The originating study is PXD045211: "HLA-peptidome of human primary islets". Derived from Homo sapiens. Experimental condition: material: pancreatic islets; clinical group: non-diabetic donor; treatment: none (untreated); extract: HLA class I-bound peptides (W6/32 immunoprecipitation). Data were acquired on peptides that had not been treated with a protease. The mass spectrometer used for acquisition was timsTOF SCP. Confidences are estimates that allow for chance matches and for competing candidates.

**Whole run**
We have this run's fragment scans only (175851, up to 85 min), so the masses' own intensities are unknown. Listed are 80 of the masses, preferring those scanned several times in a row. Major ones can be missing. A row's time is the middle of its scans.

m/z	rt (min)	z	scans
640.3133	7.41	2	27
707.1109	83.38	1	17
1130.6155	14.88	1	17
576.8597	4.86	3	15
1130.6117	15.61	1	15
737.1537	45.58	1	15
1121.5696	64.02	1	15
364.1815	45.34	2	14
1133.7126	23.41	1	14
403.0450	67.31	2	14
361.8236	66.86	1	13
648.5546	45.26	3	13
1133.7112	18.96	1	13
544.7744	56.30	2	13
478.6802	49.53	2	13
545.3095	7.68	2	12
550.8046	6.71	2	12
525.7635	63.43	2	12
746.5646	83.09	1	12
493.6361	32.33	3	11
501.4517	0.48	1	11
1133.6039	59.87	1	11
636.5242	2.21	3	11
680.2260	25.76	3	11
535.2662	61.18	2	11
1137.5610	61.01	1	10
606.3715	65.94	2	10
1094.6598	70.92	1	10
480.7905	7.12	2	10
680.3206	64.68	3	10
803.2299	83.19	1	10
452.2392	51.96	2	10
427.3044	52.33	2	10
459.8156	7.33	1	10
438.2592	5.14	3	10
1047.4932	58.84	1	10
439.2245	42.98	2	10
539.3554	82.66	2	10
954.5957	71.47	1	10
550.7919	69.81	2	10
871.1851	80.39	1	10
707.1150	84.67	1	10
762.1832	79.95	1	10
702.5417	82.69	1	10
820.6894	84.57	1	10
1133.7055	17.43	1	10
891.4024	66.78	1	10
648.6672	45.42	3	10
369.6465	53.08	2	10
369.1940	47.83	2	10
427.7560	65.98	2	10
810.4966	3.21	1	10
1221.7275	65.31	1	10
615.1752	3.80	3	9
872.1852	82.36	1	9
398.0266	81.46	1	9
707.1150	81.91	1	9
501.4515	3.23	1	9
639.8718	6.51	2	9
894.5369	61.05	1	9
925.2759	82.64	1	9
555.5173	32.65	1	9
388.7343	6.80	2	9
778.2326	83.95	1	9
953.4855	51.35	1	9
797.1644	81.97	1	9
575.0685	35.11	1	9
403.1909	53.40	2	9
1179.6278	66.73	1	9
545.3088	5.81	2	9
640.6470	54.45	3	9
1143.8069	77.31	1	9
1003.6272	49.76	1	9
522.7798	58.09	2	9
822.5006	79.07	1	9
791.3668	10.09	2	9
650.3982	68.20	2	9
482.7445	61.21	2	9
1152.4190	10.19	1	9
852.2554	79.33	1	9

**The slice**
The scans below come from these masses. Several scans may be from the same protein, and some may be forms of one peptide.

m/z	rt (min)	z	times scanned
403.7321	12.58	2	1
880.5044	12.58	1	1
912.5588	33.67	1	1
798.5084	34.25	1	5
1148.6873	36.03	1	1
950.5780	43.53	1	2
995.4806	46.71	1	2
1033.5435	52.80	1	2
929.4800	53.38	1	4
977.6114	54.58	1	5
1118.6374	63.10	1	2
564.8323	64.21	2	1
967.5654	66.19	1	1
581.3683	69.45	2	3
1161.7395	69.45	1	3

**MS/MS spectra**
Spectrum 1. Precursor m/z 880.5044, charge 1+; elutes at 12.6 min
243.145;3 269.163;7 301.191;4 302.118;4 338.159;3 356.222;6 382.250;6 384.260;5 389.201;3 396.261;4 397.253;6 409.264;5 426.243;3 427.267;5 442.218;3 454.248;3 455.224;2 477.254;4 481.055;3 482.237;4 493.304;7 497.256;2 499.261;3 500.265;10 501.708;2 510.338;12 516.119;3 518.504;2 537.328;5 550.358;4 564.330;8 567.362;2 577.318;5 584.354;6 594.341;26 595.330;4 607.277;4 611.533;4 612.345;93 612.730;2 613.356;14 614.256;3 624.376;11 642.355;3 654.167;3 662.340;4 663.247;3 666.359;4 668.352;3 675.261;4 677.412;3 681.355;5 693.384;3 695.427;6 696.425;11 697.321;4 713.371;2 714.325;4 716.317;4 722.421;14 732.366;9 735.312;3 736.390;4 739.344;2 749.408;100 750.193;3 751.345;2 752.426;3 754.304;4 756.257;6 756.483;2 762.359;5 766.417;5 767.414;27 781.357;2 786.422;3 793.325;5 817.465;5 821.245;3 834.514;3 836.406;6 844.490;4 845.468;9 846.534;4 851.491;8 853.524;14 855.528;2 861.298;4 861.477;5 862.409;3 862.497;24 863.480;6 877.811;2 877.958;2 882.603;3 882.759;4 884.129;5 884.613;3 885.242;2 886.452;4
Assignment: GQAGGKLHI
P(correct): 99%
Protein: Clathrin heavy chain 1 (CLTC, Q00610)
Explained peaks: 269.163 (y2) | 382.250 (y3) | 510.338 (y4) | 567.362 (y5) | 624.376 (y6) | 695.427 (y7) | 499.261 (b6) | 612.345 (b7) | 749.408 (b8) | 493.304 (y4-NH3) | 482.237 (b6-NH3) | 594.341 (b7-H2O) | 595.330 (b7-NH3) | 732.366 (b8-NH3) | 584.354 (a7) | 862.497 (prec-H2O) | 863.480 (prec-NH3) | 243.145 (GGK internal) | 613.356 (b7 isotope)

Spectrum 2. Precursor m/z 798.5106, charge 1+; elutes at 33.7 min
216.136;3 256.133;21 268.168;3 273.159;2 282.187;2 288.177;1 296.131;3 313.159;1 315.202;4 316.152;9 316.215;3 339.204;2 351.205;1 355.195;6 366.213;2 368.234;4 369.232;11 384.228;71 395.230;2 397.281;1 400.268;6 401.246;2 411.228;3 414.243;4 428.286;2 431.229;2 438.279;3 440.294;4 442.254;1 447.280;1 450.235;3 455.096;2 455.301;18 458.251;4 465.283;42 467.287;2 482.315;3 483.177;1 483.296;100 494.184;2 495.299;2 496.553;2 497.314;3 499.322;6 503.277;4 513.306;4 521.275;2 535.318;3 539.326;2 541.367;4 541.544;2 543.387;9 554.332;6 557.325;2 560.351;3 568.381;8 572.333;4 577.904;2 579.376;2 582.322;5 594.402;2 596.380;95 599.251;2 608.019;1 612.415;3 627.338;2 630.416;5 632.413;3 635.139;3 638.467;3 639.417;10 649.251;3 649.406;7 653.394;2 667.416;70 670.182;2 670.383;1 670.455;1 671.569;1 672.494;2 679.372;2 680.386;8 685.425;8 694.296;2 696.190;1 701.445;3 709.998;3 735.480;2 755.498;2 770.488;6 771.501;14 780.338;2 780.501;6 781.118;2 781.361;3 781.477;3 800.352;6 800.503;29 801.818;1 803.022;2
Assignment: PASKVIAL
P(correct): 95%
Protein: Clathrin heavy chain 1 (CLTC, Q00610) (or a close relative)
Explained peaks: 316.215 (y3) | 543.387 (y5) | 630.416 (y6) | 701.445 (y7) | 256.133 (b3) | 384.228 (b4) | 483.296 (b5) | 596.380 (b6) | 667.416 (b7) | 397.281 (y4-H2O) | 612.415 (y6-H2O) | 366.213 (b4-H2O) | 465.283 (b5-H2O) | 649.406 (b7-H2O) | 455.301 (a5) | 568.381 (a6) | 639.417 (a7) | 780.501 (prec-H2O) | 781.477 (prec-NH3) | 216.136 (SK internal) | 315.202 (SKV internal) | 428.286 (SKVI internal)

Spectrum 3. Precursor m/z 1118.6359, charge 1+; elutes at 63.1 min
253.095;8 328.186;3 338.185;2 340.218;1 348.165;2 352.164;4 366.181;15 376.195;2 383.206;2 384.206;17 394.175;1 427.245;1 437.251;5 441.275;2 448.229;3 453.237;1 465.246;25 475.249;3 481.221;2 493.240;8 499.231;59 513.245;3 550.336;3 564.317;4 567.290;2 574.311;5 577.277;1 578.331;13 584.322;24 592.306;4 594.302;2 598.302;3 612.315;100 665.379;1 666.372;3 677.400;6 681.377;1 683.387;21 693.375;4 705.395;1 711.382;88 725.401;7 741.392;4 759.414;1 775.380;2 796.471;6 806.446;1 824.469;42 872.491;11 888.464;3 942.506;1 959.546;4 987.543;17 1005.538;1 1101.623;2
Assignment: FVHDLVLYL
P(correct): 99%
Protein: Clathrin heavy chain 1 (CLTC, Q00610) (or a close relative)
Explained peaks: 872.491 (y7) | 384.206 (b3) | 499.231 (b4) | 612.315 (b5) | 711.382 (b6) | 824.469 (b7) | 481.221 (b4-H2O) | 594.302 (b5-H2O) | 693.375 (b6-H2O) | 584.322 (a5) | 683.387 (a6) | 796.471 (a7) | 253.095 (HD internal) | 328.186 (DLV internal) | 352.164 (VHD internal) | 366.181 (HDL internal) | 441.275 (DLVL internal) | 465.246 (VHDL internal)

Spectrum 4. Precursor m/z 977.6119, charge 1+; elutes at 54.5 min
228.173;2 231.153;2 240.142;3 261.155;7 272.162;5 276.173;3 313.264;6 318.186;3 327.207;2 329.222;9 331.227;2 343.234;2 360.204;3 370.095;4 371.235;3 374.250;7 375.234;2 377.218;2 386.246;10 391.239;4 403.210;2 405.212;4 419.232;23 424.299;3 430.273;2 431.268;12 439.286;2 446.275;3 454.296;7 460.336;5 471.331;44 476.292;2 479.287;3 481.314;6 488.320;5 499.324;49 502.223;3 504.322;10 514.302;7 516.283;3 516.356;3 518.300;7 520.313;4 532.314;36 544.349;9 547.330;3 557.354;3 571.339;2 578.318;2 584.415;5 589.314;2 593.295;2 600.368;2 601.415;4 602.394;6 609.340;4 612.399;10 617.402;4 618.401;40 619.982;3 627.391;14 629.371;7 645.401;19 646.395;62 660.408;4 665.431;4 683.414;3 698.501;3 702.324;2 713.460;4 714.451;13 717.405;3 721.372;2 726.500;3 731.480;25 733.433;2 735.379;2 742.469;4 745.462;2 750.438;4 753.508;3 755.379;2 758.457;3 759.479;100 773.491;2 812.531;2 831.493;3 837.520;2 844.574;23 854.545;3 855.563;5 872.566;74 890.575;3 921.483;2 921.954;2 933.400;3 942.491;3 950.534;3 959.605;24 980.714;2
Assignment: KVTGIFLLS
P(correct): 99%
Protein: Serine protease inhibitor Kazal-type 1 (SPINK1, P00995)
Explained peaks: 479.287 (y4) | 750.438 (y7) | 228.173 (b2) | 329.222 (b3) | 386.246 (b4) | 499.324 (b5) | 646.395 (b6) | 759.479 (b7) | 872.566 (b8) | 831.493 (y8-H2O) | 481.314 (b5-H2O) | 629.371 (b6-NH3) | 742.469 (b7-NH3) | 854.545 (b8-H2O) | 471.331 (a5) | 618.401 (a6) | 731.480 (a7) | 844.574 (a8) | 959.605 (prec-H2O) | 272.162 (TGI internal) | 318.186 (GIF internal) | 371.235 (VTGI internal) | 374.250 (IFL internal) | 419.232 (TGIF internal) | 431.268 (GIFL internal)

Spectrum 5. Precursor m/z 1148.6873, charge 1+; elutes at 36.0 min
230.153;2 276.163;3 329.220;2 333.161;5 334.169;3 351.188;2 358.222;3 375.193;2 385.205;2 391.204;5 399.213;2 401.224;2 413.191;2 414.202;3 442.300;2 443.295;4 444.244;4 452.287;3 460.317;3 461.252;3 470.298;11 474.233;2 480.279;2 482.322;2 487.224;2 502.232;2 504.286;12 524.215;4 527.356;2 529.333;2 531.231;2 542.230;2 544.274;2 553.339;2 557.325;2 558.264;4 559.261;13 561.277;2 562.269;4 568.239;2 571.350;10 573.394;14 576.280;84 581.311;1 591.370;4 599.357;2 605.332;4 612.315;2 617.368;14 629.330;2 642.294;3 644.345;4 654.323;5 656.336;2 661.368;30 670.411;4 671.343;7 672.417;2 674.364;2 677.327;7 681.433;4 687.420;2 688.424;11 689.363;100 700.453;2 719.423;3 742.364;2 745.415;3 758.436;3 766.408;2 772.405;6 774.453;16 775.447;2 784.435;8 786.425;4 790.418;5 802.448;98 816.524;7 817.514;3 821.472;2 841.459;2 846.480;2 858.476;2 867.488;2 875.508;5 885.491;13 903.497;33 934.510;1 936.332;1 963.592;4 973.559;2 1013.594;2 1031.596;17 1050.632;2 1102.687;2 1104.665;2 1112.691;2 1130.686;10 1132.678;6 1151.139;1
Assignment: GQFKDIITKV
P(correct): 99%
Protein: Clathrin heavy chain 1 (CLTC, Q00610) (or a close relative)
Explained peaks: 460.317 (y4) | 573.394 (y5) | 688.424 (y6) | 816.524 (y7) | 963.592 (y8) | 333.161 (b3) | 461.252 (b4) | 576.280 (b5) | 689.363 (b6) | 802.448 (b7) | 903.497 (b8) | 1031.596 (b9) | 329.220 (y3-H2O) | 442.300 (y4-H2O) | 670.411 (y6-H2O) | 558.264 (b5-H2O) | 559.261 (b5-NH3) | 784.435 (b7-H2O) | 885.491 (b8-H2O) | 1013.594 (b9-H2O) | 661.368 (a6) | 774.453 (a7) | 875.508 (a8) | 230.153 (TK internal) | 391.204 (FKD internal) | 470.298 (KDII internal) | 504.286 (FKDI internal) | 775.447 (a7 isotope) | 817.514 (y7 isotope)

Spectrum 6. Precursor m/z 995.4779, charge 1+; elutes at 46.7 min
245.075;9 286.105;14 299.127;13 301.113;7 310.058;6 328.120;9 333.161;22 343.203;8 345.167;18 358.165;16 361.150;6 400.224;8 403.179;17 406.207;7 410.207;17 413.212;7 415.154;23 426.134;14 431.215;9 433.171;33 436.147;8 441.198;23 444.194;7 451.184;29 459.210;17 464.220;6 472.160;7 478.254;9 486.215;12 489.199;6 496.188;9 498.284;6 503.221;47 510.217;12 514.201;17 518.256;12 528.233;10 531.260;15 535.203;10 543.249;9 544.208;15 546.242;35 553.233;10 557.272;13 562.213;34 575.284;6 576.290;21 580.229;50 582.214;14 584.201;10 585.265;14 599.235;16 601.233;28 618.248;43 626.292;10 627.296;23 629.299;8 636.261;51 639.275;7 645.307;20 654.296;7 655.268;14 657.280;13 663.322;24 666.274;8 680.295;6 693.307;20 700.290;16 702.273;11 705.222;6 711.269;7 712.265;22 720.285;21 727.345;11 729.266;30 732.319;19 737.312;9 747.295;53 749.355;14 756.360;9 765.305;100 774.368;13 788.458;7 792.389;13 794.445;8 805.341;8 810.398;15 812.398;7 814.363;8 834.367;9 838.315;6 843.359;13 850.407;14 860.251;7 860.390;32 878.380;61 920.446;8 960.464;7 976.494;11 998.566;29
Assignment: GQFSTDELV
P(correct): 98%
Protein: Clathrin heavy chain 1 (CLTC, Q00610) (or a close relative)
Explained peaks: 576.290 (y5) | 663.322 (y6) | 810.398 (y7) | 333.161 (b3) | 636.261 (b6) | 765.305 (b7) | 878.380 (b8) | 645.307 (y6-H2O) | 792.389 (y7-H2O) | 920.446 (y8-H2O) | 503.221 (b5-H2O) | 618.248 (b6-H2O) | 747.295 (b7-H2O) | 860.390 (b8-H2O) | 737.312 (a7) | 850.407 (a8) | 358.165 (DEL internal) | 451.184 (FSTD internal) | 459.210 (TDEL internal) | 464.220 (QFST internal)

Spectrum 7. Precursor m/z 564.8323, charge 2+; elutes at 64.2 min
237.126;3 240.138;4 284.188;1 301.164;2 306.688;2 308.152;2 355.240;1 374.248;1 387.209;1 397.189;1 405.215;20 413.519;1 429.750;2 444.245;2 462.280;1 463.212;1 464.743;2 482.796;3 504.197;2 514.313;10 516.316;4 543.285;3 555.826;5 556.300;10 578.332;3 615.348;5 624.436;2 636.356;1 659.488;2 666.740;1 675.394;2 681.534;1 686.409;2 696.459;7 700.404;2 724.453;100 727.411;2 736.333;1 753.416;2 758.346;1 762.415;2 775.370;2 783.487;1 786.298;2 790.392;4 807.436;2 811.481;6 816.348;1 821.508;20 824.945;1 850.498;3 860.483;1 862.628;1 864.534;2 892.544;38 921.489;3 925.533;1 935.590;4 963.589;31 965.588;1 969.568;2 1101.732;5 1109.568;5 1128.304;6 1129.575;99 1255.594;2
Assignment: RPLFPLPAAF
P(correct): 99%
Protein: NFU1 iron-sulfur cluster scaffold homolog, mitochondrial (NFU1, Q9UMS0)
Explained peaks: 237.126 (y2) | 308.152 (y3) | 405.215 (y4) | 615.348 (y6) | 762.415 (y7) | 514.313 (b4) | 724.453 (b6) | 821.508 (b7) | 892.544 (b8) | 963.589 (b9) | 387.209 (y4-H2O) | 696.459 (a6) | 935.590 (a9) | 555.826 (prec-H2O++) | 556.300 (prec-NH3++) | 240.138 (PAA internal)

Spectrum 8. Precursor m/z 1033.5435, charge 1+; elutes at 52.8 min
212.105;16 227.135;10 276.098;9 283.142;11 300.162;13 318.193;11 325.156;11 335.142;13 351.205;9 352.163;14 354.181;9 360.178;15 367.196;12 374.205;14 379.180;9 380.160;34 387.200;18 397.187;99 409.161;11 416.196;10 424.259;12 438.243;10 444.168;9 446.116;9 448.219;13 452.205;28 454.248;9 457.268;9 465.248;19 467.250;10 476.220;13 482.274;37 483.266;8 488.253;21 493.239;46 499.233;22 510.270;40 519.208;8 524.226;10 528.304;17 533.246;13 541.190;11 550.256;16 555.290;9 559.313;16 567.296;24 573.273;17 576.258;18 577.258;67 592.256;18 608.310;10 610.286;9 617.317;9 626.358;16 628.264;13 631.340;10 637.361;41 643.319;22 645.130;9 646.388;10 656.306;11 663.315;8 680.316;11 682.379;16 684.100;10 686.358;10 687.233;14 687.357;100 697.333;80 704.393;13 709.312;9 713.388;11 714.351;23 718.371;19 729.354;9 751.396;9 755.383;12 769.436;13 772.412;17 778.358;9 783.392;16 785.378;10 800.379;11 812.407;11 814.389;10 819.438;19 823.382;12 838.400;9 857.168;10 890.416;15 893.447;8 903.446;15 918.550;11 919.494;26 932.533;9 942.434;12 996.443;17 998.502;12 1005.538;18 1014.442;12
Assignment: NPANIGFSTL
P(correct): 99%
Protein: Clathrin heavy chain 1 (CLTC, Q00610) (or a close relative)
Explained peaks: 467.250 (y4) | 637.361 (y6) | 751.396 (y7) | 919.494 (y9) | 212.105 (b2) | 283.142 (b3) | 397.187 (b4) | 510.270 (b5) | 567.296 (b6) | 714.351 (b7) | 493.239 (b5-NH3) | 550.256 (b6-NH3) | 697.333 (b7-NH3) | 783.392 (b8-H2O) | 482.274 (a5) | 686.358 (a7)

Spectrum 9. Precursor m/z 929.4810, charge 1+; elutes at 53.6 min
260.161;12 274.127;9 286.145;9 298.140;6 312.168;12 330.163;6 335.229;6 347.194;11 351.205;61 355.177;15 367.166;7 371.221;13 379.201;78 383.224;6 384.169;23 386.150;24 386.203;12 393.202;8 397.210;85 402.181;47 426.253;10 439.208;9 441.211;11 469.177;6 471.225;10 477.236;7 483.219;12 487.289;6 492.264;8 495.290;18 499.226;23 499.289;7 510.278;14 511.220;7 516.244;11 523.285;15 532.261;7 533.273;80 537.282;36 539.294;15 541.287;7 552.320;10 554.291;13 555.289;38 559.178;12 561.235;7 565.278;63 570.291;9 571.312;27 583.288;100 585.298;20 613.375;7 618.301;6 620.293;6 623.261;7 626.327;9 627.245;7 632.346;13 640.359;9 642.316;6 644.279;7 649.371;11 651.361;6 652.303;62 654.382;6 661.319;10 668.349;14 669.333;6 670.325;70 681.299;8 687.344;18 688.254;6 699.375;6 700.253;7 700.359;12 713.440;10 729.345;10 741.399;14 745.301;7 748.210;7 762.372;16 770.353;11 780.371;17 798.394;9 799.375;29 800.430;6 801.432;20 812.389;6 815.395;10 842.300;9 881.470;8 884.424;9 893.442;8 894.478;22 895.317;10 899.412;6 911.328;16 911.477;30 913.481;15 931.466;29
Assignment: EPAVWSQL
P(correct): 99%
Protein: Clathrin heavy chain 1 (CLTC, Q00610) (or a close relative)
Explained peaks: 260.161 (y2) | 347.194 (y3) | 533.273 (y4) | 632.346 (y5) | 800.430 (y7) | 298.140 (b3) | 397.210 (b4) | 583.288 (b5) | 670.325 (b6) | 516.244 (y4-NH3) | 379.201 (b4-H2O) | 565.278 (b5-H2O) | 652.303 (b6-H2O) | 780.371 (b7-H2O) | 555.289 (a5) | 911.477 (prec-H2O) | 384.169 (WSQ-H2O internal) | 402.181 (WSQ internal) | 541.287 (PAVWS internal) | 669.333 (PAVWSQ internal)

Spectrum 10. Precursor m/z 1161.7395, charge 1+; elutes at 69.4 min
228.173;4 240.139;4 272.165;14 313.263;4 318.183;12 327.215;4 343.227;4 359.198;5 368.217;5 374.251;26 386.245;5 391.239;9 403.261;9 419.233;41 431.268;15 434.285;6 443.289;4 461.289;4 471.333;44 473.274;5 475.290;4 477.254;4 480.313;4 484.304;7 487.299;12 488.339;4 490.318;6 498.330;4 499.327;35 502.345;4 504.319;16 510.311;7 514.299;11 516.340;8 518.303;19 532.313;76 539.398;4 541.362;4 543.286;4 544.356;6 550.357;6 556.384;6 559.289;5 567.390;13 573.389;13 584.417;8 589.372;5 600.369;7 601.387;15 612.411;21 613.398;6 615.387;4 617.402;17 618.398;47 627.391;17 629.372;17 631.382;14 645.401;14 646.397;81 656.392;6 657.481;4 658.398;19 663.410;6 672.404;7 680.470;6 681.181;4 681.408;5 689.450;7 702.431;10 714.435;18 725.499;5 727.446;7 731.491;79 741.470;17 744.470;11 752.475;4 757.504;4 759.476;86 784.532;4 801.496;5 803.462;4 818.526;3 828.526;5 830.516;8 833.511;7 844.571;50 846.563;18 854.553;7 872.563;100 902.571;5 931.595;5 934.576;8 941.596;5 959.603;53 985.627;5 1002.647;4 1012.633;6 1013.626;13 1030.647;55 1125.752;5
Relative to scan 4, this peptide measures about 184.13 Da heavier. Shared peaks include scan 4's b2, b4, b5, b6, b7 and b8. Shifted by that mass: scan 4's y4 to 663.410 (y6 here), y7 to 934.576 (y9 here).
Assignment: KVTGIFLLSAL
P(correct): 99%
Protein: Serine protease inhibitor Kazal-type 1 (SPINK1, P00995)
Explained peaks: 403.261 (y4) | 516.340 (y5) | 663.410 (y6) | 833.511 (y8) | 934.576 (y9) | 228.173 (b2) | 386.245 (b4) | 499.327 (b5) | 646.397 (b6) | 759.476 (b7) | 872.563 (b8) | 959.603 (b9) | 1030.647 (b10) | 272.165 (y3-H2O) | 498.330 (y5-H2O) | 645.401 (y6-H2O) | 629.372 (b6-NH3) | 741.470 (b7-H2O) | 854.553 (b8-H2O) | 941.596 (b9-H2O) | 1012.633 (b10-H2O) | 1013.626 (b10-NH3) | 471.333 (a5) | 618.398 (a6) | 731.491 (a7) | 844.571 (a8) | 931.595 (a9) | 1002.647 (a10) | 318.183 (GIF internal) | 374.251 (IFL internal) | 419.233 (TGIF internal) | 431.268 (GIFL internal)

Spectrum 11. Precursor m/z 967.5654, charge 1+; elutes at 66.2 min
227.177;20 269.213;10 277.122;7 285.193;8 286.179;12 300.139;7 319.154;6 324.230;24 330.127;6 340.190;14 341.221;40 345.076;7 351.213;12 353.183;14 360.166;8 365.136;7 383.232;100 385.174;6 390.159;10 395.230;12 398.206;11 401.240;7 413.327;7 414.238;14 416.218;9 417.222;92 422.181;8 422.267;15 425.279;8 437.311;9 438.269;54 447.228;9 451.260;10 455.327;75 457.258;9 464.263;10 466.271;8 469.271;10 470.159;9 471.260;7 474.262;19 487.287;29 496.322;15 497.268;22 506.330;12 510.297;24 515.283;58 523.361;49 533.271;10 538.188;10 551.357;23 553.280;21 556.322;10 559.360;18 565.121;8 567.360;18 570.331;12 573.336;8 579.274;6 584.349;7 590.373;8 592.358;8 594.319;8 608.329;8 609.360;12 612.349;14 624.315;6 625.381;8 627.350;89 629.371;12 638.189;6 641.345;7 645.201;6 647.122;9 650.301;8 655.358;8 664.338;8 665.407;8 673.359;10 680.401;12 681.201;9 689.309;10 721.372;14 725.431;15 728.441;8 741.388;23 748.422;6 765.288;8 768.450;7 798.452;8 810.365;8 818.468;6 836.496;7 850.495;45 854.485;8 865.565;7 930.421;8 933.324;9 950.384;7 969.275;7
Assignment: LLNPLPMAV
P(correct): 99%
Protein: GPI alpha-1,4-mannosyltransferase I, catalytic subunit (PIGM, Q9H3S5)
Explained peaks: 417.222 (y4) | 627.350 (y6) | 741.388 (y7) | 854.485 (y8) | 227.177 (b2) | 341.221 (b3) | 438.269 (b4) | 551.357 (b5) | 850.495 (b8) | 523.361 (a5) | 300.139 (PMA internal)

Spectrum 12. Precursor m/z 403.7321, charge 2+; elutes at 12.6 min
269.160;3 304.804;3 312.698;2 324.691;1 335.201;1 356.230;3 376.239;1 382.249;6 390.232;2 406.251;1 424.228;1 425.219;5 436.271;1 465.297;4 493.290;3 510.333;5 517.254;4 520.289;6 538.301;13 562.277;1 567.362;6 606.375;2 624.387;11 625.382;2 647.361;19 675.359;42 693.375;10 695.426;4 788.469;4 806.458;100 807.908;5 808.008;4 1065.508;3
Relative to scan 1, this peptide measures about 74.05 Da lighter. The peaks in common include scan 1's y2, y3, y4, y5, y6 and y7. Shifted by that mass: that scan's b6 to 425.219 (b5 here), b7 to 538.301 (b6 here), b8 to 675.359 (b7 here).
Assignment: [Gln->pyro-Glu]-QAGGKLHI
P(correct): 99%
Protein: Clathrin heavy chain 1 (CLTC, Q00610)
Explained peaks: 269.160 (y2) | 382.249 (y3) | 510.333 (y4) | 567.362 (y5) | 624.387 (y6) | 312.698 (y6++) | 695.426 (y7) | 425.219 (b5) | 538.301 (b6) | 675.359 (b7) | 520.289 (b6-H2O) | 647.361 (a7) | 806.458 (prec) | 356.230 (GGKL internal) | 436.271 (GKLH internal) | 625.382 (y6 isotope)

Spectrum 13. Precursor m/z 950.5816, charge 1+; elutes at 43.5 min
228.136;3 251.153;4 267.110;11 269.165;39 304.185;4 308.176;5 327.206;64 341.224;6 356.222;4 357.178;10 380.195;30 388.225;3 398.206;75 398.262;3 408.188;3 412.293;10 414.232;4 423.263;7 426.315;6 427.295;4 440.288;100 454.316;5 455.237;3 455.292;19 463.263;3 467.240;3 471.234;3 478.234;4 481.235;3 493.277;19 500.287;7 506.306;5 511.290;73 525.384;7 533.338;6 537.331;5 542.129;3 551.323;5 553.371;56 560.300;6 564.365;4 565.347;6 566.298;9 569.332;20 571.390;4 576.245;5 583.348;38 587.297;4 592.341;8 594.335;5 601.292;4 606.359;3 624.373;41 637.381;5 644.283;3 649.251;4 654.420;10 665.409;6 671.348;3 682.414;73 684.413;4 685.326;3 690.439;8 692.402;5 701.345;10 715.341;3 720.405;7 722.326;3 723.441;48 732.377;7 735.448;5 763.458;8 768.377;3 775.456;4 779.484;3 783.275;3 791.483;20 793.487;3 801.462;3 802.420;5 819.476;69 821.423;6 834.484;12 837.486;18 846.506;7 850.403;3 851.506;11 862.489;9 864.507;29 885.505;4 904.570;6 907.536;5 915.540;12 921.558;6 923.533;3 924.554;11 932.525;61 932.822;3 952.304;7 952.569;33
Assignment: VQVLIEHI
P(correct): 99%
Protein: Clathrin heavy chain 1 (CLTC, Q00610)
Explained peaks: 269.165 (y2) | 398.206 (y3) | 511.290 (y4) | 624.373 (y5) | 723.441 (y6) | 851.506 (y7) | 228.136 (b2) | 327.206 (b3) | 440.288 (b4) | 553.371 (b5) | 682.414 (b6) | 819.476 (b7) | 251.153 (y2-H2O) | 380.195 (y3-H2O) | 493.277 (y4-H2O) | 606.359 (y5-H2O) | 834.484 (y7-NH3) | 423.263 (b4-NH3) | 801.462 (b7-H2O) | 412.293 (a4) | 525.384 (a5) | 654.420 (a6) | 791.483 (a7) | 267.110 (EH internal) | 341.224 (QVL internal) | 356.222 (LIE internal) | 455.292 (VLIE internal)

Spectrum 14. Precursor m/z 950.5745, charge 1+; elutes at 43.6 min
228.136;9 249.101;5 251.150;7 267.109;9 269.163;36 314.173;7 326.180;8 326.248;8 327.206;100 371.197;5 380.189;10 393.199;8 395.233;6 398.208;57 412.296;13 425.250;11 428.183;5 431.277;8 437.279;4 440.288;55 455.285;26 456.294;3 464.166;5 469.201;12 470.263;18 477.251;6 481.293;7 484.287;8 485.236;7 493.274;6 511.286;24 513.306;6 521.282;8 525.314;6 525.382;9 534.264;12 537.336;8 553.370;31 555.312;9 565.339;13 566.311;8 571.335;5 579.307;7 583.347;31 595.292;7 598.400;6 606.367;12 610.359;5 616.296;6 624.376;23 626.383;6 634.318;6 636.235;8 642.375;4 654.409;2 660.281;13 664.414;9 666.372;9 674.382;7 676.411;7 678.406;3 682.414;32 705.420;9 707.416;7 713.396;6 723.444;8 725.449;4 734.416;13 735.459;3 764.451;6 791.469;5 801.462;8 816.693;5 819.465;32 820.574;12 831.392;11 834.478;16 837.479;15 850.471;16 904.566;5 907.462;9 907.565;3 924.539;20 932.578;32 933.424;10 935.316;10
The same precursor as scan 13 and at about the same time. The peaks in common include that scan's b5, b6, b7, y2, y3, y4, y5 and y6.
Assignment: VQVLIEHI
P(correct): 99%
Protein: Clathrin heavy chain 1 (CLTC, Q00610)
Explained peaks: 269.163 (y2) | 398.208 (y3) | 511.286 (y4) | 624.376 (y5) | 723.444 (y6) | 228.136 (b2) | 327.206 (b3) | 440.288 (b4) | 553.370 (b5) | 682.414 (b6) | 819.465 (b7) | 251.150 (y2-H2O) | 380.189 (y3-H2O) | 493.274 (y4-H2O) | 606.367 (y5-H2O) | 705.420 (y6-H2O) | 834.478 (y7-NH3) | 664.414 (b6-H2O) | 801.462 (b7-H2O) | 412.296 (a4) | 525.382 (a5) | 932.578 (prec-H2O) | 249.101 (EH-H2O internal) | 267.109 (EH internal) | 326.248 (VLI internal) | 455.285 (VLIE internal) | 456.294 (VLIE internal isotope)

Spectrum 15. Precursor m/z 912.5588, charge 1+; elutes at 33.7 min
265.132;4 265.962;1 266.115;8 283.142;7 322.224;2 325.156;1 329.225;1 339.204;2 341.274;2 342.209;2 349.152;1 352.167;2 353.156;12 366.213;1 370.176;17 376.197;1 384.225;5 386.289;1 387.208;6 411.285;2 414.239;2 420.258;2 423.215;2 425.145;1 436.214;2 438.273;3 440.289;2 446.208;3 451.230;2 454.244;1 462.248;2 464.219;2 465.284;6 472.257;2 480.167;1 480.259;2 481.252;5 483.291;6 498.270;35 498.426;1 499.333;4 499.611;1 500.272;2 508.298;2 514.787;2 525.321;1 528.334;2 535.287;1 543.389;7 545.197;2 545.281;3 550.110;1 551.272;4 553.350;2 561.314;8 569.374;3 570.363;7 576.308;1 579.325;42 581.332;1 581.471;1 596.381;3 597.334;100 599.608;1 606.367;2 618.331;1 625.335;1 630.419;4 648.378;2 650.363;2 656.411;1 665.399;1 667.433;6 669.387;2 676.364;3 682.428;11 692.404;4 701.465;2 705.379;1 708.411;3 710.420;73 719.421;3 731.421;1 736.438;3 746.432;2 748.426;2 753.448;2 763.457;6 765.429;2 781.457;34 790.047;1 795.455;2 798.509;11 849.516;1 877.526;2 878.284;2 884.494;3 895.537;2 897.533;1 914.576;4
Against scan 2, this peptide measures about 114.05 Da heavier. Shared peaks include that scan's y5 and y6. Shifted by that mass: that scan's b3 to 370.176 (b4 here), b4 to 498.270 (b5 here), b5 to 597.334 (b6 here), b6 to 710.420 (b7 here), b7 to 781.457 (b8 here).
Assignment: NPASKVIAL
P(correct): 99%
Protein: Clathrin heavy chain 1 (CLTC, Q00610) (or a close relative)
Explained peaks: 543.389 (y5) | 630.419 (y6) | 701.465 (y7) | 798.509 (y8) | 283.142 (b3) | 370.176 (b4) | 498.270 (b5) | 597.334 (b6) | 710.420 (b7) | 781.457 (b8) | 352.167 (b4-H2O) | 480.259 (b5-H2O) | 579.325 (b6-H2O) | 692.404 (b7-H2O) | 763.457 (b8-H2O) | 682.428 (a7) | 895.537 (prec-NH3) | 384.225 (PASK internal) | 483.291 (PASKV internal) | 596.381 (PASKVI internal)

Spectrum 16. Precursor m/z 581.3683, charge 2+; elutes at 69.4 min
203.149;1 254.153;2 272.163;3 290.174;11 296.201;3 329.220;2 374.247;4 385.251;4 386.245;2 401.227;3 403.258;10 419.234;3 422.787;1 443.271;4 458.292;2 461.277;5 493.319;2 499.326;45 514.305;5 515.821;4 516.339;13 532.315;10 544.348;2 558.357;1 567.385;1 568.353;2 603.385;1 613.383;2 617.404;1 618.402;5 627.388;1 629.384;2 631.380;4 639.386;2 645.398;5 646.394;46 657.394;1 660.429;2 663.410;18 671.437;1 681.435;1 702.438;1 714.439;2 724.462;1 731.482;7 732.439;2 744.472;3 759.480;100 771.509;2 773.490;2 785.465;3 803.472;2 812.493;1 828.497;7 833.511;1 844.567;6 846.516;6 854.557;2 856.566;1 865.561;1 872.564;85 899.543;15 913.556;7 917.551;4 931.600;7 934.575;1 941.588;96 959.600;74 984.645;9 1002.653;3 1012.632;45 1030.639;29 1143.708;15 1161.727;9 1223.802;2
Same neutral mass as scan 10, in a different charge state and at about the same time. Recurring here: that scan's b8, b9, b10, y4, y5, y6, y8 and y9.
Assignment: KVTGIFLLSAL
P(correct): 99%
Protein: Serine protease inhibitor Kazal-type 1 (SPINK1, P00995)
Explained peaks: 290.174 (y3) | 403.258 (y4) | 516.339 (y5) | 663.410 (y6) | 833.511 (y8) | 934.575 (y9) | 329.220 (b3) | 386.245 (b4) | 499.326 (b5) | 646.394 (b6) | 759.480 (b7) | 872.564 (b8) | 959.600 (b9) | 1030.639 (b10) | 515.821 (b10++) | 272.163 (y3-H2O) | 385.251 (y4-H2O) | 645.398 (y6-H2O) | 854.557 (b8-H2O) | 941.588 (b9-H2O) | 1012.632 (b10-H2O) | 618.402 (a6) | 731.482 (a7) | 844.567 (a8) | 931.600 (a9) | 1002.653 (a10) | 1161.727 (prec) | 374.247 (IFL internal) | 419.234 (TGIF internal) | 461.277 (FLLS internal)

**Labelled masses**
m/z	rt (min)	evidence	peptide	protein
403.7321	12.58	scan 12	[Gln->pyro-Glu]-QAGGKLHI	CLTC
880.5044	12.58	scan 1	GQAGGKLHI	CLTC
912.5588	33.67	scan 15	NPASKVIAL	CLTC (or a close relative)
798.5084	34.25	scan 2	PASKVIAL	CLTC (or a close relative)
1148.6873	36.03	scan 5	GQFKDIITKV	CLTC (or a close relative)
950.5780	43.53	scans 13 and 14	VQVLIEHI	CLTC
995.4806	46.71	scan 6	GQFSTDELV	CLTC (or a close relative)
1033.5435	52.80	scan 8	NPANIGFSTL	CLTC (or a close relative)
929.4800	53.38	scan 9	EPAVWSQL	CLTC (or a close relative)
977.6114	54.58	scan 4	KVTGIFLLS	SPINK1
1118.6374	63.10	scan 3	FVHDLVLYL	CLTC (or a close relative)
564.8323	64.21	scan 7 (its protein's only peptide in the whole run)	RPLFPLPAAF	NFU1 (rests on one peptide)
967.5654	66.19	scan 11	LLNPLPMAV	PIGM
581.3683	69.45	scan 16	KVTGIFLLSAL	SPINK1
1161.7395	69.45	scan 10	KVTGIFLLSAL	SPINK1

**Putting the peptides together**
- Scans 1, 2, 3, 5, 6, 8, 9, 12, 13, 14 and 15: 10 peptides of Clathrin heavy chain 1 (CLTC, Q00610). These scans cover residues 21-30, 74-82, 222-230, 783-791, 838-846, 1082-1089, 1104-1111 and 1389-1398 of its 1675 residues. 7 of the peptides could also come from a close relative.
- Scans 4, 10 and 16: 2 peptides of Serine protease inhibitor Kazal-type 1 (SPINK1, P00995). These scans cover residues 2-12 of its 79 residues.